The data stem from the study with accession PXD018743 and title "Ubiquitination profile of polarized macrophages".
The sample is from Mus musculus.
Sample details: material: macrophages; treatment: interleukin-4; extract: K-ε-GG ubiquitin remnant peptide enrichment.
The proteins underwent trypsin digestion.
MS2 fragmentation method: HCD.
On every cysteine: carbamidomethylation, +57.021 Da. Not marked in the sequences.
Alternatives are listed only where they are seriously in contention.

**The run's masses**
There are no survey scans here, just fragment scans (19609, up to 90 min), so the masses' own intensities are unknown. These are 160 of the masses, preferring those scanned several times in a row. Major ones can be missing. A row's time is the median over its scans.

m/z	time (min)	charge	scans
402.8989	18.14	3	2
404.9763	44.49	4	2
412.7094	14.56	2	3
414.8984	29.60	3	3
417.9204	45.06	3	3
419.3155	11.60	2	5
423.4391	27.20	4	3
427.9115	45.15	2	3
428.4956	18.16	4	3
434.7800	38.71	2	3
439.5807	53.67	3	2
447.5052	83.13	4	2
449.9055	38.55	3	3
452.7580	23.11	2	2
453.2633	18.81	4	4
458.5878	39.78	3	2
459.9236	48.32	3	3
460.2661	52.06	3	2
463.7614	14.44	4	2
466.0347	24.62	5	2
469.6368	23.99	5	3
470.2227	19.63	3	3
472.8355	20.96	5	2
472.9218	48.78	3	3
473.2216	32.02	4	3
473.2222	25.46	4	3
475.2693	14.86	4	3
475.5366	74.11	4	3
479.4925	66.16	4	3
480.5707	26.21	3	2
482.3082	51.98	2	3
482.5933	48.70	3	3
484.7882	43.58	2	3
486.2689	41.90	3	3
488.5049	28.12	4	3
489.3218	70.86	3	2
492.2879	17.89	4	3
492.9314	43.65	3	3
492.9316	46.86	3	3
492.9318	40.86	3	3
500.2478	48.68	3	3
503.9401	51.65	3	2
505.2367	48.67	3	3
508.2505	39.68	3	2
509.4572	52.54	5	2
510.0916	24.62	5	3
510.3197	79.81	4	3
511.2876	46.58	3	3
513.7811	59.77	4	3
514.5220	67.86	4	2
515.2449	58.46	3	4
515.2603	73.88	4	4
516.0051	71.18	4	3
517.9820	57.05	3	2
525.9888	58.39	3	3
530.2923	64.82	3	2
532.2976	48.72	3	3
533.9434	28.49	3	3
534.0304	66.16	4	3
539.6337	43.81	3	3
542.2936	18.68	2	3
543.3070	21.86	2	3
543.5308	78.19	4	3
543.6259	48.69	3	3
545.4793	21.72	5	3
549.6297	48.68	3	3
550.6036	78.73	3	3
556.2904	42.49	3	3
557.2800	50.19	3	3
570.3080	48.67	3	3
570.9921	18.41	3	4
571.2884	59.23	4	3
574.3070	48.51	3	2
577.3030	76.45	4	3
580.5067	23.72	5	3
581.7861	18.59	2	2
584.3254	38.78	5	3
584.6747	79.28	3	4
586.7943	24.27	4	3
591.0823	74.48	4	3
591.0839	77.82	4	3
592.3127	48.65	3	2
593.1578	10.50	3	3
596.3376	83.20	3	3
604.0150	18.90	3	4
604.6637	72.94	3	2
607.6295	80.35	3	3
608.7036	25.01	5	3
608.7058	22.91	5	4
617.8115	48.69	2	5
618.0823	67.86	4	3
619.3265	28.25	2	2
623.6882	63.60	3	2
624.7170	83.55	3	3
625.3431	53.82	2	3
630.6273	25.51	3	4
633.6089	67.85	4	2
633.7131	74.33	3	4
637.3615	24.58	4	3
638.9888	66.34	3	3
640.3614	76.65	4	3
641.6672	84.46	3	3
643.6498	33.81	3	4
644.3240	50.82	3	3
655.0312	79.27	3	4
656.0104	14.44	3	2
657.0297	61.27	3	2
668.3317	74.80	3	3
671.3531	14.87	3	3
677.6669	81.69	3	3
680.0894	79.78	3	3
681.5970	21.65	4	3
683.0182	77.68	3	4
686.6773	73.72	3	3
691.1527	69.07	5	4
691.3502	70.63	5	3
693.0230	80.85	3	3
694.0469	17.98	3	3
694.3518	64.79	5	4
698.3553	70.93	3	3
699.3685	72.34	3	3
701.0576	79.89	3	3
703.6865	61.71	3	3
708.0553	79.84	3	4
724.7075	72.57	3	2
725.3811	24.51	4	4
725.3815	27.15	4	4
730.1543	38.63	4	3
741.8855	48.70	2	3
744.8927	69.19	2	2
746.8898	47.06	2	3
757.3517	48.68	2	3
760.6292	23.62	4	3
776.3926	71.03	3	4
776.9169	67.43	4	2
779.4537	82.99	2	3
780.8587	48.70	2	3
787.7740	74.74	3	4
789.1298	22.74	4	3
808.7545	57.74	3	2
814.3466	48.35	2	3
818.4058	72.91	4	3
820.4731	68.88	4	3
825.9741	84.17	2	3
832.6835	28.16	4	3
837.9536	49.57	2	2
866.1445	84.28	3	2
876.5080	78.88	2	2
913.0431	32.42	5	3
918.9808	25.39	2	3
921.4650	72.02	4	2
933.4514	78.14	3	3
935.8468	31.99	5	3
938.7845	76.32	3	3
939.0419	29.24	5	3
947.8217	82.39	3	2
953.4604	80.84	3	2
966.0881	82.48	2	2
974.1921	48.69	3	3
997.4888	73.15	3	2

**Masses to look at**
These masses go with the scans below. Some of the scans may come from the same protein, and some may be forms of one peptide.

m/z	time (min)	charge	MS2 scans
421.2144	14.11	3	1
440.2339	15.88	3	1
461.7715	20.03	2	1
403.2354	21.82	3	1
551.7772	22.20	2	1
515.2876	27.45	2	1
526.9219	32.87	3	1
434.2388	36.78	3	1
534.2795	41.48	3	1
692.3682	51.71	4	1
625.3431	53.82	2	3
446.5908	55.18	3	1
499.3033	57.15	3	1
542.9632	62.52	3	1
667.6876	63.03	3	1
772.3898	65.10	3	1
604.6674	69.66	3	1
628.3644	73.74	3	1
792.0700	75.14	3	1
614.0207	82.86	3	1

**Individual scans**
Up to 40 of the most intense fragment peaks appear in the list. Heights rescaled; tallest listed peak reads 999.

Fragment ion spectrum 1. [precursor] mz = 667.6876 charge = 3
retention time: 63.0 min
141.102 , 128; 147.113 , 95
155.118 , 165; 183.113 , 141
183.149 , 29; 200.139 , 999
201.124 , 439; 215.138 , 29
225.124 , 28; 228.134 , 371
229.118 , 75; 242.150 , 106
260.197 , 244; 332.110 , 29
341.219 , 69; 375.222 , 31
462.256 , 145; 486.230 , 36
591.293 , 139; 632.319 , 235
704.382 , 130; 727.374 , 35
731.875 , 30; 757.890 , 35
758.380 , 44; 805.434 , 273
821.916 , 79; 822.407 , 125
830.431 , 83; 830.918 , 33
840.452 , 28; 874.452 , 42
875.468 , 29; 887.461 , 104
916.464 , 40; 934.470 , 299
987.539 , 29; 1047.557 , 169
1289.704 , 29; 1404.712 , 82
Potential peptides: {"NIIQQDK[GG]LETLESDIK": 0.99}
Marked peaks: 147.113 is y(1) | 200.139 is a(2) | 201.124 is internal DI-CO | 215.138 is internal TL | 228.134 is b(2) | 229.118 is internal DI | 242.150 is internal IQ | 260.197 is y(2) | 332.110 is internal ESD | 341.219 is b(3) | 375.222 is y(3) | 462.256 is y(4) | 486.230 is internal QDK[GG] | 591.293 is y(5) | 704.382 is y(6) | 757.890 is y(12)-H2O++ | 758.380 is y(12)-NH3++ | 805.434 is y(7) | 821.916 is y(13)-H2O++ | 822.407 is y(13)-NH3++ | 830.918 is y(13)++ | 887.461 is y(14)++ | 916.464 is y(8)-H2O | 934.470 is y(8) | 1047.557 is y(9) | 1289.704 is y(10) | 1404.712 is y(11)

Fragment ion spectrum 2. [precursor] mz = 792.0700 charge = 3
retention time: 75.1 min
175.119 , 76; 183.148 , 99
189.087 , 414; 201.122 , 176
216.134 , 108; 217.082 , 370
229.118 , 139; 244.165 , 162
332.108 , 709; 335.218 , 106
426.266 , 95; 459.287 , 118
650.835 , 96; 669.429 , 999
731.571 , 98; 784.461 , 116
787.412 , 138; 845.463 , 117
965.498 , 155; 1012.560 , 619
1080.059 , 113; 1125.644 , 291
Potential peptides: {"SEDINK[GG]FDWLDLDPLSKPK": 0.99}
Marked peaks: 189.087 is a(2) | 201.122 is internal LS | 216.134 is internal SK | 217.082 is b(2) | 229.118 is internal DI | 244.165 is y(2) | 332.108 is b(3) | 335.218 is y(6)++ | 459.287 is y(4) | 669.429 is y(6) | 784.461 is y(7) | 787.412 is y(13)++ | 965.498 is y(15)++ | 1012.560 is y(9) | 1125.644 is y(10)

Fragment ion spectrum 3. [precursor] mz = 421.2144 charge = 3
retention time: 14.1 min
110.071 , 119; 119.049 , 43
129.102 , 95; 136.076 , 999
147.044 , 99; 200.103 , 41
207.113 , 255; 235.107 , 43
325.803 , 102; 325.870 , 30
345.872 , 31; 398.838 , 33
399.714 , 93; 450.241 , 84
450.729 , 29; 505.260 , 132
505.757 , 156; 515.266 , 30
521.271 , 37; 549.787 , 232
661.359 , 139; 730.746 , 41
Potential peptides: {"YAQTHGTGGK[GG]K": 0.85}
Marked peaks: 110.071 is immonium H | 129.102 is y(1)-H2O | 136.076 is immonium Y | 200.103 is internal AQ | 207.113 is a(2) | 235.107 is b(2) | 399.714 is y(7)++ | 450.241 is y(8)++ | 505.260 is y(9)-H2O++ | 505.757 is y(9)-NH3++ | 549.787 is y(10)++ | 661.359 is y(6)

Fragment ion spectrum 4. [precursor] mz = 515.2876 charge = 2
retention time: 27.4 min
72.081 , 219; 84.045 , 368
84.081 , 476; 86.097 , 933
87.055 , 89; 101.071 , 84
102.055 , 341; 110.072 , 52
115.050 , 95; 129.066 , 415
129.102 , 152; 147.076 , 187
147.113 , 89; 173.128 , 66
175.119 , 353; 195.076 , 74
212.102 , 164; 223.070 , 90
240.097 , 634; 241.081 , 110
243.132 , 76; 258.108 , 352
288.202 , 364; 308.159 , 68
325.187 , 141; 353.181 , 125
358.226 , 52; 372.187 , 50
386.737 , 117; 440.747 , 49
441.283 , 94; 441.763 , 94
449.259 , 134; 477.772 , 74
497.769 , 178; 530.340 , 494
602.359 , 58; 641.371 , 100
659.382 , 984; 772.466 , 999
Potential peptides: {"EQIEK[GG]LR": 0.90}
Marked peaks: 84.045 is immonium E-H2O | 86.097 is immonium L/I | 101.071 is immonium Q | 102.055 is a(1) | 175.119 is y(1) | 240.097 is b(2)-H2O | 241.081 is b(2)-NH3 | 243.132 is internal IE | 258.108 is b(2) | 288.202 is y(2) | 353.181 is b(3)-H2O | 372.187 is internal EK[GG] | 386.737 is y(5)++ | 441.763 is y(6)-H2O++ | 530.340 is y(3) | 641.371 is y(4)-H2O | 659.382 is y(4) | 772.466 is y(5)

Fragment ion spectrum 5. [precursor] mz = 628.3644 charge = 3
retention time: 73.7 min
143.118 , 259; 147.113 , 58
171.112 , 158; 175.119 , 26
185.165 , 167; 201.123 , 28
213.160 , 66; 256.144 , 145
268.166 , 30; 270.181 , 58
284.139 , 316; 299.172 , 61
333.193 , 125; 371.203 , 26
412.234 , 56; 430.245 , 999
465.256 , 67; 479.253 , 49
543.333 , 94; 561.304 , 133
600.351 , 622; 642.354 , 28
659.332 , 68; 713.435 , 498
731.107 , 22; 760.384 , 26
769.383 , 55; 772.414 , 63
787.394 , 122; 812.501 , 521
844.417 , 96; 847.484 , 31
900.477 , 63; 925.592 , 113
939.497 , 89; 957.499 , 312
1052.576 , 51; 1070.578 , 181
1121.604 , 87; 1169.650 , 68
Potential peptides: no confident match

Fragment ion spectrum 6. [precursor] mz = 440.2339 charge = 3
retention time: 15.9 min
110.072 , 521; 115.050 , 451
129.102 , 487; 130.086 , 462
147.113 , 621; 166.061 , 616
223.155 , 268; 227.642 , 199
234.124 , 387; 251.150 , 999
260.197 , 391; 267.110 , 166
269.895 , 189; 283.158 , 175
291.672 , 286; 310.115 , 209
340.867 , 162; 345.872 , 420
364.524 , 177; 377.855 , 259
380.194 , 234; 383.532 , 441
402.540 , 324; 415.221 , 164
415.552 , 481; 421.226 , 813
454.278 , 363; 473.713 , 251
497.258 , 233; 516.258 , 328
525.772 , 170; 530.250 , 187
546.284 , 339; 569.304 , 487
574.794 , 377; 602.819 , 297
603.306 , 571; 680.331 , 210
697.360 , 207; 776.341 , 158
Potential peptides: {"IHEK[GG]QDGHIK": 0.99}
Marked peaks: 110.072 is immonium H | 129.102 is y(1)-H2O | 130.086 is y(1)-NH3 | 147.113 is y(1) | 223.155 is a(2) | 227.642 is y(4)++ | 251.150 is b(2) | 260.197 is y(2) | 267.110 is internal HE | 310.115 is internal DGH | 380.194 is b(3) | 402.540 is y(9)+++ | 454.278 is y(4) | 525.772 is y(8)-H2O++ | 530.250 is b(8)++ | 569.304 is y(5) | 603.306 is y(9)++ | 680.331 is y(6)-NH3 | 697.360 is y(6)

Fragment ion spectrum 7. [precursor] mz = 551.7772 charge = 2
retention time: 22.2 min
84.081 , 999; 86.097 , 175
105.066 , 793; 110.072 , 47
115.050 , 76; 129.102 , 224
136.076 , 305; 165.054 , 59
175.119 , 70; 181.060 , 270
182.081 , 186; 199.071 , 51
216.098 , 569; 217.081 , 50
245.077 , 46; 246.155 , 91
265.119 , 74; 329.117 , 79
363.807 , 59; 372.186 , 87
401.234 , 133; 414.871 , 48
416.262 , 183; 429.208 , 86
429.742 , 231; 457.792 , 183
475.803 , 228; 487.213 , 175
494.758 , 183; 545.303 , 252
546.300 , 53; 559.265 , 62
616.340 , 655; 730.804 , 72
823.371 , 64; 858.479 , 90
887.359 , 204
Potential peptides: {"DEK[GG]AEGIAR": 0.90}
Marked peaks: 86.097 is immonium L/I | 175.119 is y(1) | 217.081 is a(2) | 245.077 is b(2) | 246.155 is y(2) | 416.262 is y(4) | 429.208 is b(7)++ | 429.742 is y(7)++ | 487.213 is b(3) | 545.303 is y(5) | 616.340 is y(6) | 858.479 is y(7)

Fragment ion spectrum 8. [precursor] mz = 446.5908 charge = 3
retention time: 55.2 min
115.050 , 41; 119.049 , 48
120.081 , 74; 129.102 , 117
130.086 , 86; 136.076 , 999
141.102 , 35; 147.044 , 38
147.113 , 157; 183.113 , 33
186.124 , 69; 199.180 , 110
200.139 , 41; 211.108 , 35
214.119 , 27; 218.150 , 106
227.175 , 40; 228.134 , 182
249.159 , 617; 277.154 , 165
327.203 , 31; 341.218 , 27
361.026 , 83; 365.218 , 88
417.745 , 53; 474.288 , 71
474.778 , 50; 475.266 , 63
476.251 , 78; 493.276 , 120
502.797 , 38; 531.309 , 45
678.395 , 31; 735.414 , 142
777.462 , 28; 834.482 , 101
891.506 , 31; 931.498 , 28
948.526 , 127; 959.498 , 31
Potential peptides: {"YIINVK[GG]QFAK": 0.99}
Marked peaks: 120.081 is immonium F | 129.102 is y(1)-H2O | 130.086 is y(1)-NH3 | 136.076 is immonium Y | 147.113 is y(1) | 183.113 is y(3)++ | 186.124 is internal NV-CO | 199.180 is internal II-CO | 200.139 is y(2)-H2O | 214.119 is internal NV | 218.150 is y(2) | 227.175 is internal II | 228.134 is internal IN | 249.159 is a(2) | 277.154 is b(2) | 327.203 is internal INV | 341.218 is internal IIN | 365.218 is y(3) | 417.745 is y(6)++ | 475.266 is y(4)-H2O | 476.251 is y(4)-NH3 | 493.276 is y(4) | 531.309 is y(8)++ | 735.414 is y(5) | 834.482 is y(6) | 931.498 is y(7)-NH3 | 948.526 is y(7)

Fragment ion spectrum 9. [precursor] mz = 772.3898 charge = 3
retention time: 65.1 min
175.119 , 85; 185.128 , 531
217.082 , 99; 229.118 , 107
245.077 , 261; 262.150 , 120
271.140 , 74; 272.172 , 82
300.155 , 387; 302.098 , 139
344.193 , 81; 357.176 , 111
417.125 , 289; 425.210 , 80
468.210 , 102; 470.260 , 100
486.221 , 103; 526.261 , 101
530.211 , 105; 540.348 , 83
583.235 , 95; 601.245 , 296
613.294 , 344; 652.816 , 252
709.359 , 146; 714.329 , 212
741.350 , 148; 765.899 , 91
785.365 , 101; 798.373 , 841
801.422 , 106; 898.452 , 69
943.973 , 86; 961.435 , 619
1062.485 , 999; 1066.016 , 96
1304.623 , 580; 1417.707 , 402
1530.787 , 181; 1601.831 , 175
Potential peptides: {"ALDEGDIALLK[GG]TYGQSTYSR": 0.99}
Marked peaks: 175.119 is y(1) | 185.128 is b(2) | 217.082 is internal DE-CO | 229.118 is internal LD | 245.077 is internal DE | 262.150 is y(2) | 300.155 is b(3) | 302.098 is internal DEG | 344.193 is internal K[GG]T | 357.176 is internal GDIA | 417.125 is internal DEGD | 425.210 is y(3) | 468.210 is b(5)-H2O | 486.221 is b(5) | 526.261 is y(4) | 540.348 is internal ALLK[GG] | 583.235 is b(6)-H2O | 601.245 is b(6) | 613.294 is y(5) | 652.816 is y(10)++ | 709.359 is y(11)++ | 714.329 is b(7) | 741.350 is y(6) | 765.899 is y(12)++ | 785.365 is b(8) | 798.373 is y(7) | 801.422 is y(13)++ | 898.452 is b(9) | 961.435 is y(8) | 1062.485 is y(9) | 1066.016 is y(18)++ | 1304.623 is y(10) | 1417.707 is y(11) | 1530.787 is y(12) | 1601.831 is y(13)

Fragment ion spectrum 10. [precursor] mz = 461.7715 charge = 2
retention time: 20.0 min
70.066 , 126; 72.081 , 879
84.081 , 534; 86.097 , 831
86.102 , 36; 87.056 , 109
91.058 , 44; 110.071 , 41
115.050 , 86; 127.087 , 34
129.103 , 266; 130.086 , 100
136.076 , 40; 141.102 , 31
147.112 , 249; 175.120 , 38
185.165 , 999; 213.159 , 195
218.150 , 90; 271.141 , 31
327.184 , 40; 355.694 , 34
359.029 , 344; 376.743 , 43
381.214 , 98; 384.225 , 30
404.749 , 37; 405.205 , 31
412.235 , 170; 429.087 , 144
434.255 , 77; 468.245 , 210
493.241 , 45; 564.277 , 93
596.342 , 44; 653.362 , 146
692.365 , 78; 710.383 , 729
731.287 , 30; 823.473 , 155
Potential peptides: {"VIK[GG]SYAK": 0.99}
Marked peaks: 72.081 is immonium V | 84.081 is immonium K-NH3 | 86.097 is immonium L/I | 129.103 is y(1)-H2O | 130.086 is y(1)-NH3 | 136.076 is immonium Y | 147.112 is y(1) | 185.165 is a(2) | 213.159 is b(2) | 218.150 is y(2) | 355.694 is y(5)++ | 381.214 is y(3) | 412.235 is y(6)++ | 468.245 is y(4) | 493.241 is internal K[GG]SY | 564.277 is internal K[GG]SYA | 692.365 is y(5)-H2O | 710.383 is y(5) | 823.473 is y(6)

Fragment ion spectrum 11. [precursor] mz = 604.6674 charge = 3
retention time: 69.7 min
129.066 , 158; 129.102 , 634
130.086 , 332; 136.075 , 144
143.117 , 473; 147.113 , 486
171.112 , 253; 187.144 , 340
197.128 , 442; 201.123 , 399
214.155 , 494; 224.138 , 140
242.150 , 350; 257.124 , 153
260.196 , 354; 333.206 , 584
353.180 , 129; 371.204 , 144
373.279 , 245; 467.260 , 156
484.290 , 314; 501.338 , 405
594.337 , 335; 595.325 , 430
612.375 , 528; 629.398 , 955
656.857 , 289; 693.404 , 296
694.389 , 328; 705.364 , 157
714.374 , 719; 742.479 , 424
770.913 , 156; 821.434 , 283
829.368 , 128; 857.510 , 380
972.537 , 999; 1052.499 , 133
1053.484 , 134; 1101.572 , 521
Potential peptides: {"QIK[GG]QVEDDIQQLLK": 0.99}
Marked peaks: 129.102 is y(1)-H2O | 130.086 is y(1)-NH3 | 147.113 is y(1) | 187.144 is y(3)++ | 214.155 is a(2) | 224.138 is b(2)-H2O | 242.150 is b(2) | 257.124 is internal QQ | 260.196 is y(2) | 371.204 is internal K[GG]Q | 373.279 is y(3) | 467.260 is b(3)-NH3 | 484.290 is b(3) | 501.338 is y(4) | 594.337 is b(4)-H2O | 595.325 is b(4)-NH3 | 612.375 is y(5)-NH3 | 629.398 is y(5) | 693.404 is b(5)-H2O | 694.389 is b(5)-NH3 | 742.479 is y(6) | 857.510 is y(7) | 972.537 is y(8) | 1052.499 is b(8)-H2O | 1053.484 is b(8)-NH3 | 1101.572 is y(9)

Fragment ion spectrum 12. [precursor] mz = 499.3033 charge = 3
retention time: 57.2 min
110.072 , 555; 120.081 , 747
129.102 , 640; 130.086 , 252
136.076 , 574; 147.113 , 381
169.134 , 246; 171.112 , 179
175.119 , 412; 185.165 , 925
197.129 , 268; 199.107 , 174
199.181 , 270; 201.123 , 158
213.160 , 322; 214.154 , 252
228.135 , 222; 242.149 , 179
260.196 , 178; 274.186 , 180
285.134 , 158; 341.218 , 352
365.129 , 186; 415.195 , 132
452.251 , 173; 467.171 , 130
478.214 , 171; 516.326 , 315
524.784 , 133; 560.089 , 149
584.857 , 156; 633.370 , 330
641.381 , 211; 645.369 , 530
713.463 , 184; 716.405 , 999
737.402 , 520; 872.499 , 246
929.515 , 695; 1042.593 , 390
Potential peptides: {"LVQLLGGVAEK[GG]VR": 0.99}
Marked peaks: 171.112 is internal LG | 175.119 is y(1) | 185.165 is a(2) | 213.160 is b(2) | 214.154 is internal QL-CO | 228.135 is internal VQ | 242.149 is internal QL | 274.186 is y(2) | 341.218 is b(3) | 516.326 is y(3) | 633.370 is y(11)-H2O++ | 645.369 is y(4) | 716.405 is y(5) | 872.499 is y(7) | 929.515 is y(8) | 1042.593 is y(9)

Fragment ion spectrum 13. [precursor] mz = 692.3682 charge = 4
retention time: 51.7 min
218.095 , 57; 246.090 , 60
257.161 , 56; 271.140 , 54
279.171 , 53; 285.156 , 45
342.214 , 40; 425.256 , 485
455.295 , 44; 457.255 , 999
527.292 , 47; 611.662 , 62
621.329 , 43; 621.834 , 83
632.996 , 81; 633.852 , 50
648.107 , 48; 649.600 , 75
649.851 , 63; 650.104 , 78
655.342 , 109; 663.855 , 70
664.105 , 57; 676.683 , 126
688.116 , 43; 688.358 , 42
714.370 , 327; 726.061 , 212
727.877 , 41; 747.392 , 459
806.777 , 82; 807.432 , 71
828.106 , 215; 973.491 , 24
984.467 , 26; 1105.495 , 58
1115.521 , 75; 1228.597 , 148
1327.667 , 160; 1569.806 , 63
Potential peptides: {"GNIK[GG]VLMATNRPDTLDPALM[Oxidation]RPGR": 0.90}
Marked peaks: 257.161 is a(3) | 285.156 is b(3) | 342.214 is internal K[GG]V | 425.256 is y(8)-CH4SO++ | 455.295 is internal IK[GG]V | 457.255 is y(8)++ | 527.292 is b(4) | 621.329 is y(21)++++ | 621.834 is y(11)++ | 632.996 is y(17)+++ | 649.600 is y(22)++++ | 649.851 is y(22)++++ M+1 | 650.104 is y(22)++++ M+2 | 688.116 is precursor-NH3++++ | 714.370 is y(19)+++ | 727.877 is y(13)++ | 747.392 is y(20)+++ | 828.106 is y(21)+++

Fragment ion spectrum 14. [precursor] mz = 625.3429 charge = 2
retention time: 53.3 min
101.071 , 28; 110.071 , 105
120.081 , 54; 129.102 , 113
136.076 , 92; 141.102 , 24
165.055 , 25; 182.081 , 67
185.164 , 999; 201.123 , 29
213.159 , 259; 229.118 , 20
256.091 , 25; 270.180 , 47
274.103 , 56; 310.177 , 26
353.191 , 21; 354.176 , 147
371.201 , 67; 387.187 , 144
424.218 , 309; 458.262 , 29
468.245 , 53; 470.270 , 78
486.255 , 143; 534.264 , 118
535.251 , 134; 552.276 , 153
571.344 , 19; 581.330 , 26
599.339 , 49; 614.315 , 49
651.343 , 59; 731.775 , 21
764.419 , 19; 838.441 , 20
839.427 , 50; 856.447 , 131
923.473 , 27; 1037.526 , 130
Potential peptides: {"VIGSELVQK[GG]Y": 0.99}
Marked peaks: 101.071 is immonium Q | 136.076 is immonium Y | 182.081 is y(1) | 185.164 is a(2) | 213.159 is b(2) | 256.091 is internal GSE-H2O | 270.180 is b(3) | 274.103 is internal GSE | 371.201 is internal QK[GG] | 387.187 is internal IGSE | 424.218 is y(2) | 458.262 is a(5) | 468.245 is b(5)-H2O | 470.270 is internal VQK[GG] | 486.255 is b(5) | 534.264 is y(3)-H2O | 535.251 is y(3)-NH3 | 552.276 is y(3) | 571.344 is a(6) | 581.330 is b(6)-H2O | 599.339 is b(6) | 651.343 is y(4) | 1037.526 is y(8)

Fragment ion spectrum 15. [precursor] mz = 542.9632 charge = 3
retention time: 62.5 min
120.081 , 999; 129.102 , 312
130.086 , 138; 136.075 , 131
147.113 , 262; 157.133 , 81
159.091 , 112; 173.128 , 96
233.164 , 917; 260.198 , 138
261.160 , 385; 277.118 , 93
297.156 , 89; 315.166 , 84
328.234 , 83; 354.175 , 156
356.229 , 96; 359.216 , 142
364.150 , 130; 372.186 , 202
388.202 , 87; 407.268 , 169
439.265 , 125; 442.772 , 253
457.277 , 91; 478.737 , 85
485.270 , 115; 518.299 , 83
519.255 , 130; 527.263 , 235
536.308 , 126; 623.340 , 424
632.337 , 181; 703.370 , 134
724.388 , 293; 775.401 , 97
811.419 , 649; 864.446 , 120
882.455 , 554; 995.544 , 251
Potential peptides: {"LFEK[GG]IASTSEFLK": 0.99}
Marked peaks: 120.081 is immonium F | 129.102 is y(1)-H2O | 130.086 is y(1)-NH3 | 147.113 is y(1) | 233.164 is a(2) | 260.198 is y(2) | 261.160 is b(2) | 277.118 is internal FE | 328.234 is internal K[GG]I-CO | 354.175 is internal EK[GG]-H2O | 356.229 is internal K[GG]I | 364.150 is internal SEF | 372.186 is internal EK[GG] | 407.268 is y(3) | 485.270 is internal EK[GG]I | 518.299 is y(4)-H2O | 519.255 is internal FEK[GG] | 536.308 is y(4) | 623.340 is y(5) | 632.337 is b(4) | 724.388 is y(6) | 811.419 is y(7) | 864.446 is y(8)-H2O | 882.455 is y(8) | 995.544 is y(9)

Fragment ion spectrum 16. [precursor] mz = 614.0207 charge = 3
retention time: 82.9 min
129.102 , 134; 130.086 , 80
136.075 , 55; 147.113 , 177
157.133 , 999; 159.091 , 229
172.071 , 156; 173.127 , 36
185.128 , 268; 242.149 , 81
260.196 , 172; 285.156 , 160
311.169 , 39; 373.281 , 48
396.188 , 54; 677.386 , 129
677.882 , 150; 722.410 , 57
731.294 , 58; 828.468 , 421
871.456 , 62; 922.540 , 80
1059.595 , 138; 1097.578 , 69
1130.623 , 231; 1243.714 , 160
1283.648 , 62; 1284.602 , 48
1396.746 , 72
Potential peptides: {"ALGNIQIAHSLYWLLK": 0.99}
Marked peaks: 129.102 is y(1)-H2O | 130.086 is y(1)-NH3 | 136.075 is immonium Y | 147.113 is y(1) | 157.133 is a(2) | 159.091 is immonium W | 172.071 is internal GN | 185.128 is b(2) | 242.149 is b(3) | 260.196 is y(2) | 285.156 is internal LGN | 373.281 is y(3) | 677.386 is y(11)-H2O++ | 677.882 is y(11)-NH3++ | 828.468 is y(14)++ | 922.540 is y(7) | 1059.595 is y(8) | 1243.714 is y(10)

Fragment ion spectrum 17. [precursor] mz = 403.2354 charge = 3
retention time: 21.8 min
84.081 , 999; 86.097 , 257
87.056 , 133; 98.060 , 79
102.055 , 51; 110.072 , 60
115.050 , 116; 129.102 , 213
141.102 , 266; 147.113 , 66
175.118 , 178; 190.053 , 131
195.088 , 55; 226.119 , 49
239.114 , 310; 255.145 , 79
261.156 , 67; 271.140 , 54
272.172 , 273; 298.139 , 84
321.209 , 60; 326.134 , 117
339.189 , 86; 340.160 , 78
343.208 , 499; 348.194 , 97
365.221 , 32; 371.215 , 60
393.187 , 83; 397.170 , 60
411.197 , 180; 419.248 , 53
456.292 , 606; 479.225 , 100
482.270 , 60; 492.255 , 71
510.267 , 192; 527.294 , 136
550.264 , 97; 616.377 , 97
Potential peptides: {"THTAVK[GG]IAPR": 0.99}
Marked peaks: 86.097 is immonium L/I | 110.072 is immonium H | 175.118 is y(1) | 239.114 is b(2) | 255.145 is y(2)-NH3 | 272.172 is y(2) | 340.160 is b(3) | 343.208 is y(3) | 393.187 is b(4)-H2O | 411.197 is b(4) | 456.292 is y(4) | 482.270 is a(5) | 492.255 is b(5)-H2O | 510.267 is b(5)

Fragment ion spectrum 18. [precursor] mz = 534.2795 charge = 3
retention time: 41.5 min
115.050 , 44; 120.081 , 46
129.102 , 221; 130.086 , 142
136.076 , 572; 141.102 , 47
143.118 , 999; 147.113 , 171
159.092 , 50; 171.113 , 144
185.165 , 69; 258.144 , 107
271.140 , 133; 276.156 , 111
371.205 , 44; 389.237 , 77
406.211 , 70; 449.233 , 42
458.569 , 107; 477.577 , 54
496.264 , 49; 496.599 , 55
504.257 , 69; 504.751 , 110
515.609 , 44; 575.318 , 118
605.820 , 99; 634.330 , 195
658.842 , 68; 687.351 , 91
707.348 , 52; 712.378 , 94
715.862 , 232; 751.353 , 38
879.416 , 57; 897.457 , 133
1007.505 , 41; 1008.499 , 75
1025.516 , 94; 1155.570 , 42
Potential peptides: {"GLYK[GG]QGQHWLEK": 0.99}
Marked peaks: 129.102 is y(1)-H2O | 130.086 is y(1)-NH3 | 136.076 is immonium Y | 143.118 is a(2) | 147.113 is y(1) | 159.092 is immonium W | 171.113 is b(2) | 258.144 is y(2)-H2O | 276.156 is y(2) | 371.205 is internal K[GG]Q | 389.237 is y(3) | 406.211 is internal YK[GG] | 449.233 is y(7)++ | 477.577 is y(10)+++ | 504.257 is y(8)-H2O++ | 504.751 is b(8)-H2O++ | 575.318 is y(4) | 634.330 is y(9)++ | 687.351 is b(5)-NH3 | 707.348 is y(10)-NH3++ | 712.378 is y(5) | 715.862 is y(10)++ | 897.457 is y(7) | 1007.505 is y(8)-H2O | 1008.499 is b(8)-H2O | 1025.516 is y(8)

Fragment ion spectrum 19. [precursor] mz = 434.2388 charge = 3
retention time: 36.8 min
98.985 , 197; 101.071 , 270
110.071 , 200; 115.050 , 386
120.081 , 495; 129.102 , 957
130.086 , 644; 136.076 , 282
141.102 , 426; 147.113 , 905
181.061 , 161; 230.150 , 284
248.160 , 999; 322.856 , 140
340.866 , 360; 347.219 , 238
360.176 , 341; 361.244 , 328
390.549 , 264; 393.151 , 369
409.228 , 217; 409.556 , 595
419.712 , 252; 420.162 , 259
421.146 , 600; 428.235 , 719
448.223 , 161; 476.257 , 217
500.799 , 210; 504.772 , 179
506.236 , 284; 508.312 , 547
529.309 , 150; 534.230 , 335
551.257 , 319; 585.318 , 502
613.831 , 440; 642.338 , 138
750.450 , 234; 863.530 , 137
Potential peptides: {"QDGHIK[GG]FLTK": 0.99}
Marked peaks: 101.071 is a(1) | 110.071 is immonium H | 120.081 is immonium F | 129.102 is y(1)-H2O | 130.086 is y(1)-NH3 | 147.113 is y(1) | 230.150 is y(2)-H2O | 248.160 is y(2) | 361.244 is y(3) | 420.162 is b(4)-H2O | 421.146 is b(4)-NH3 | 428.235 is precursor-H2O+++ | 500.799 is y(7)++ | 508.312 is y(4) | 529.309 is y(8)++ | 534.230 is b(5)-NH3 | 551.257 is b(5) | 750.450 is y(5) | 863.530 is y(6)

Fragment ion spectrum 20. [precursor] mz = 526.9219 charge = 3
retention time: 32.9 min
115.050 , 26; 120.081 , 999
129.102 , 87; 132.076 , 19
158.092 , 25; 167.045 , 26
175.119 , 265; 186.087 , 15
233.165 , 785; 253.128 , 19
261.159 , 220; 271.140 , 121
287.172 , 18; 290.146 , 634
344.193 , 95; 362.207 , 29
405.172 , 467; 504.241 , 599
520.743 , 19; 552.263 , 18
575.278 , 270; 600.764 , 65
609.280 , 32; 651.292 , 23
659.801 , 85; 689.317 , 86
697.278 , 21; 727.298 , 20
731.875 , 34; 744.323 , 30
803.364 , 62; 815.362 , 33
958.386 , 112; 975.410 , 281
Potential peptides: {"FLTK[GG]GDNNAVDDR": 0.99}
Marked peaks: 120.081 is immonium F | 158.092 is y(1)-NH3 | 175.119 is y(1) | 186.087 is internal NA | 233.165 is a(2) | 261.159 is b(2) | 290.146 is y(2) | 344.193 is b(3)-H2O | 362.207 is b(3) | 405.172 is y(3) | 504.241 is y(4) | 575.278 is y(5) | 600.764 is y(10)-NH3++ | 609.280 is y(10)++ | 651.292 is y(11)-NH3++ | 659.801 is y(11)++ | 689.317 is y(6) | 803.364 is y(7) | 958.386 is y(9)-NH3 | 975.410 is y(9)

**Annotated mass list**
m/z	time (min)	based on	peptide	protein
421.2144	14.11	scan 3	YAQTHGTGGK[GG]K	Mtr
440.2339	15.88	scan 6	IHEK[GG]QDGHIK	Sec11a
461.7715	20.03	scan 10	VIK[GG]SYAK	Psmc2
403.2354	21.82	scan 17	THTAVK[GG]IAPR	Mtr
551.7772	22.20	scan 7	DEK[GG]AEGIAR	Pik3c2a
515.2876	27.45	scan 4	EQIEK[GG]LR	Psmc2
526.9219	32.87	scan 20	FLTK[GG]GDNNAVDDR	Sec11a
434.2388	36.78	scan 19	QDGHIK[GG]FLTK	Sec11a
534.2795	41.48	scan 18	GLYK[GG]QGQHWLEK	Sec11a
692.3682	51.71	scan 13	GNIK[GG]VLMATNRPDTLDPALM[Oxidation]RPGR	Psmc2
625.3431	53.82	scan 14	VIGSELVQK[GG]Y	Psmc2
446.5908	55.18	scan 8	YIINVK[GG]QFAK	Psmc2
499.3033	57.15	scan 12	LVQLLGGVAEK[GG]VR	Pik3c2a
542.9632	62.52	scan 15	LFEK[GG]IASTSEFLK	Pik3c2a
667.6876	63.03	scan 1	NIIQQDK[GG]LETLESDIK	Pik3c2a
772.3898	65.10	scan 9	ALDEGDIALLK[GG]TYGQSTYSR	Psmc2
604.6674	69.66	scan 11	QIK[GG]QVEDDIQQLLK	Psmc2
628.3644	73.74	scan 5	unknown	-
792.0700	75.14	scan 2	SEDINK[GG]FDWLDLDPLSKPK	Pik3c2a
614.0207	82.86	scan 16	ALGNIQIAHSLYWLLK	Pik3c2a

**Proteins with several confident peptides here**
- Scans 1, 2, 7, 12, 15 and 16: 6 peptides of Phosphatidylinositol 4-phosphate 3-kinase C2 domain-containing subunit alpha (Pik3c2a, Q61194). These scans cover residues 226-238, 264-282, 857-872, 1000-1015, 1052-1064 and 1537-1545 of its 1686 residues.
- Scans 3 and 17: 2 peptides of Methionine synthase (Mtr, A6H5Y3). These scans cover residues 637-647 and 854-863 of its 1253 residues.
- Scans 4, 8, 9, 10, 11, 13 and 14: 7 peptides of 26S proteasome regulatory subunit 7 (Psmc2, P46471). These scans cover residues 24-57, 111-120, 182-188, 240-249, 313-336 and 416-422 of its 433 residues.
- Scans 6, 18, 19 and 20: 4 peptides of Signal peptidase complex catalytic subunit SEC11A (Sec11a, Q9R0P6). These scans cover residues 101-135 of its 179 residues.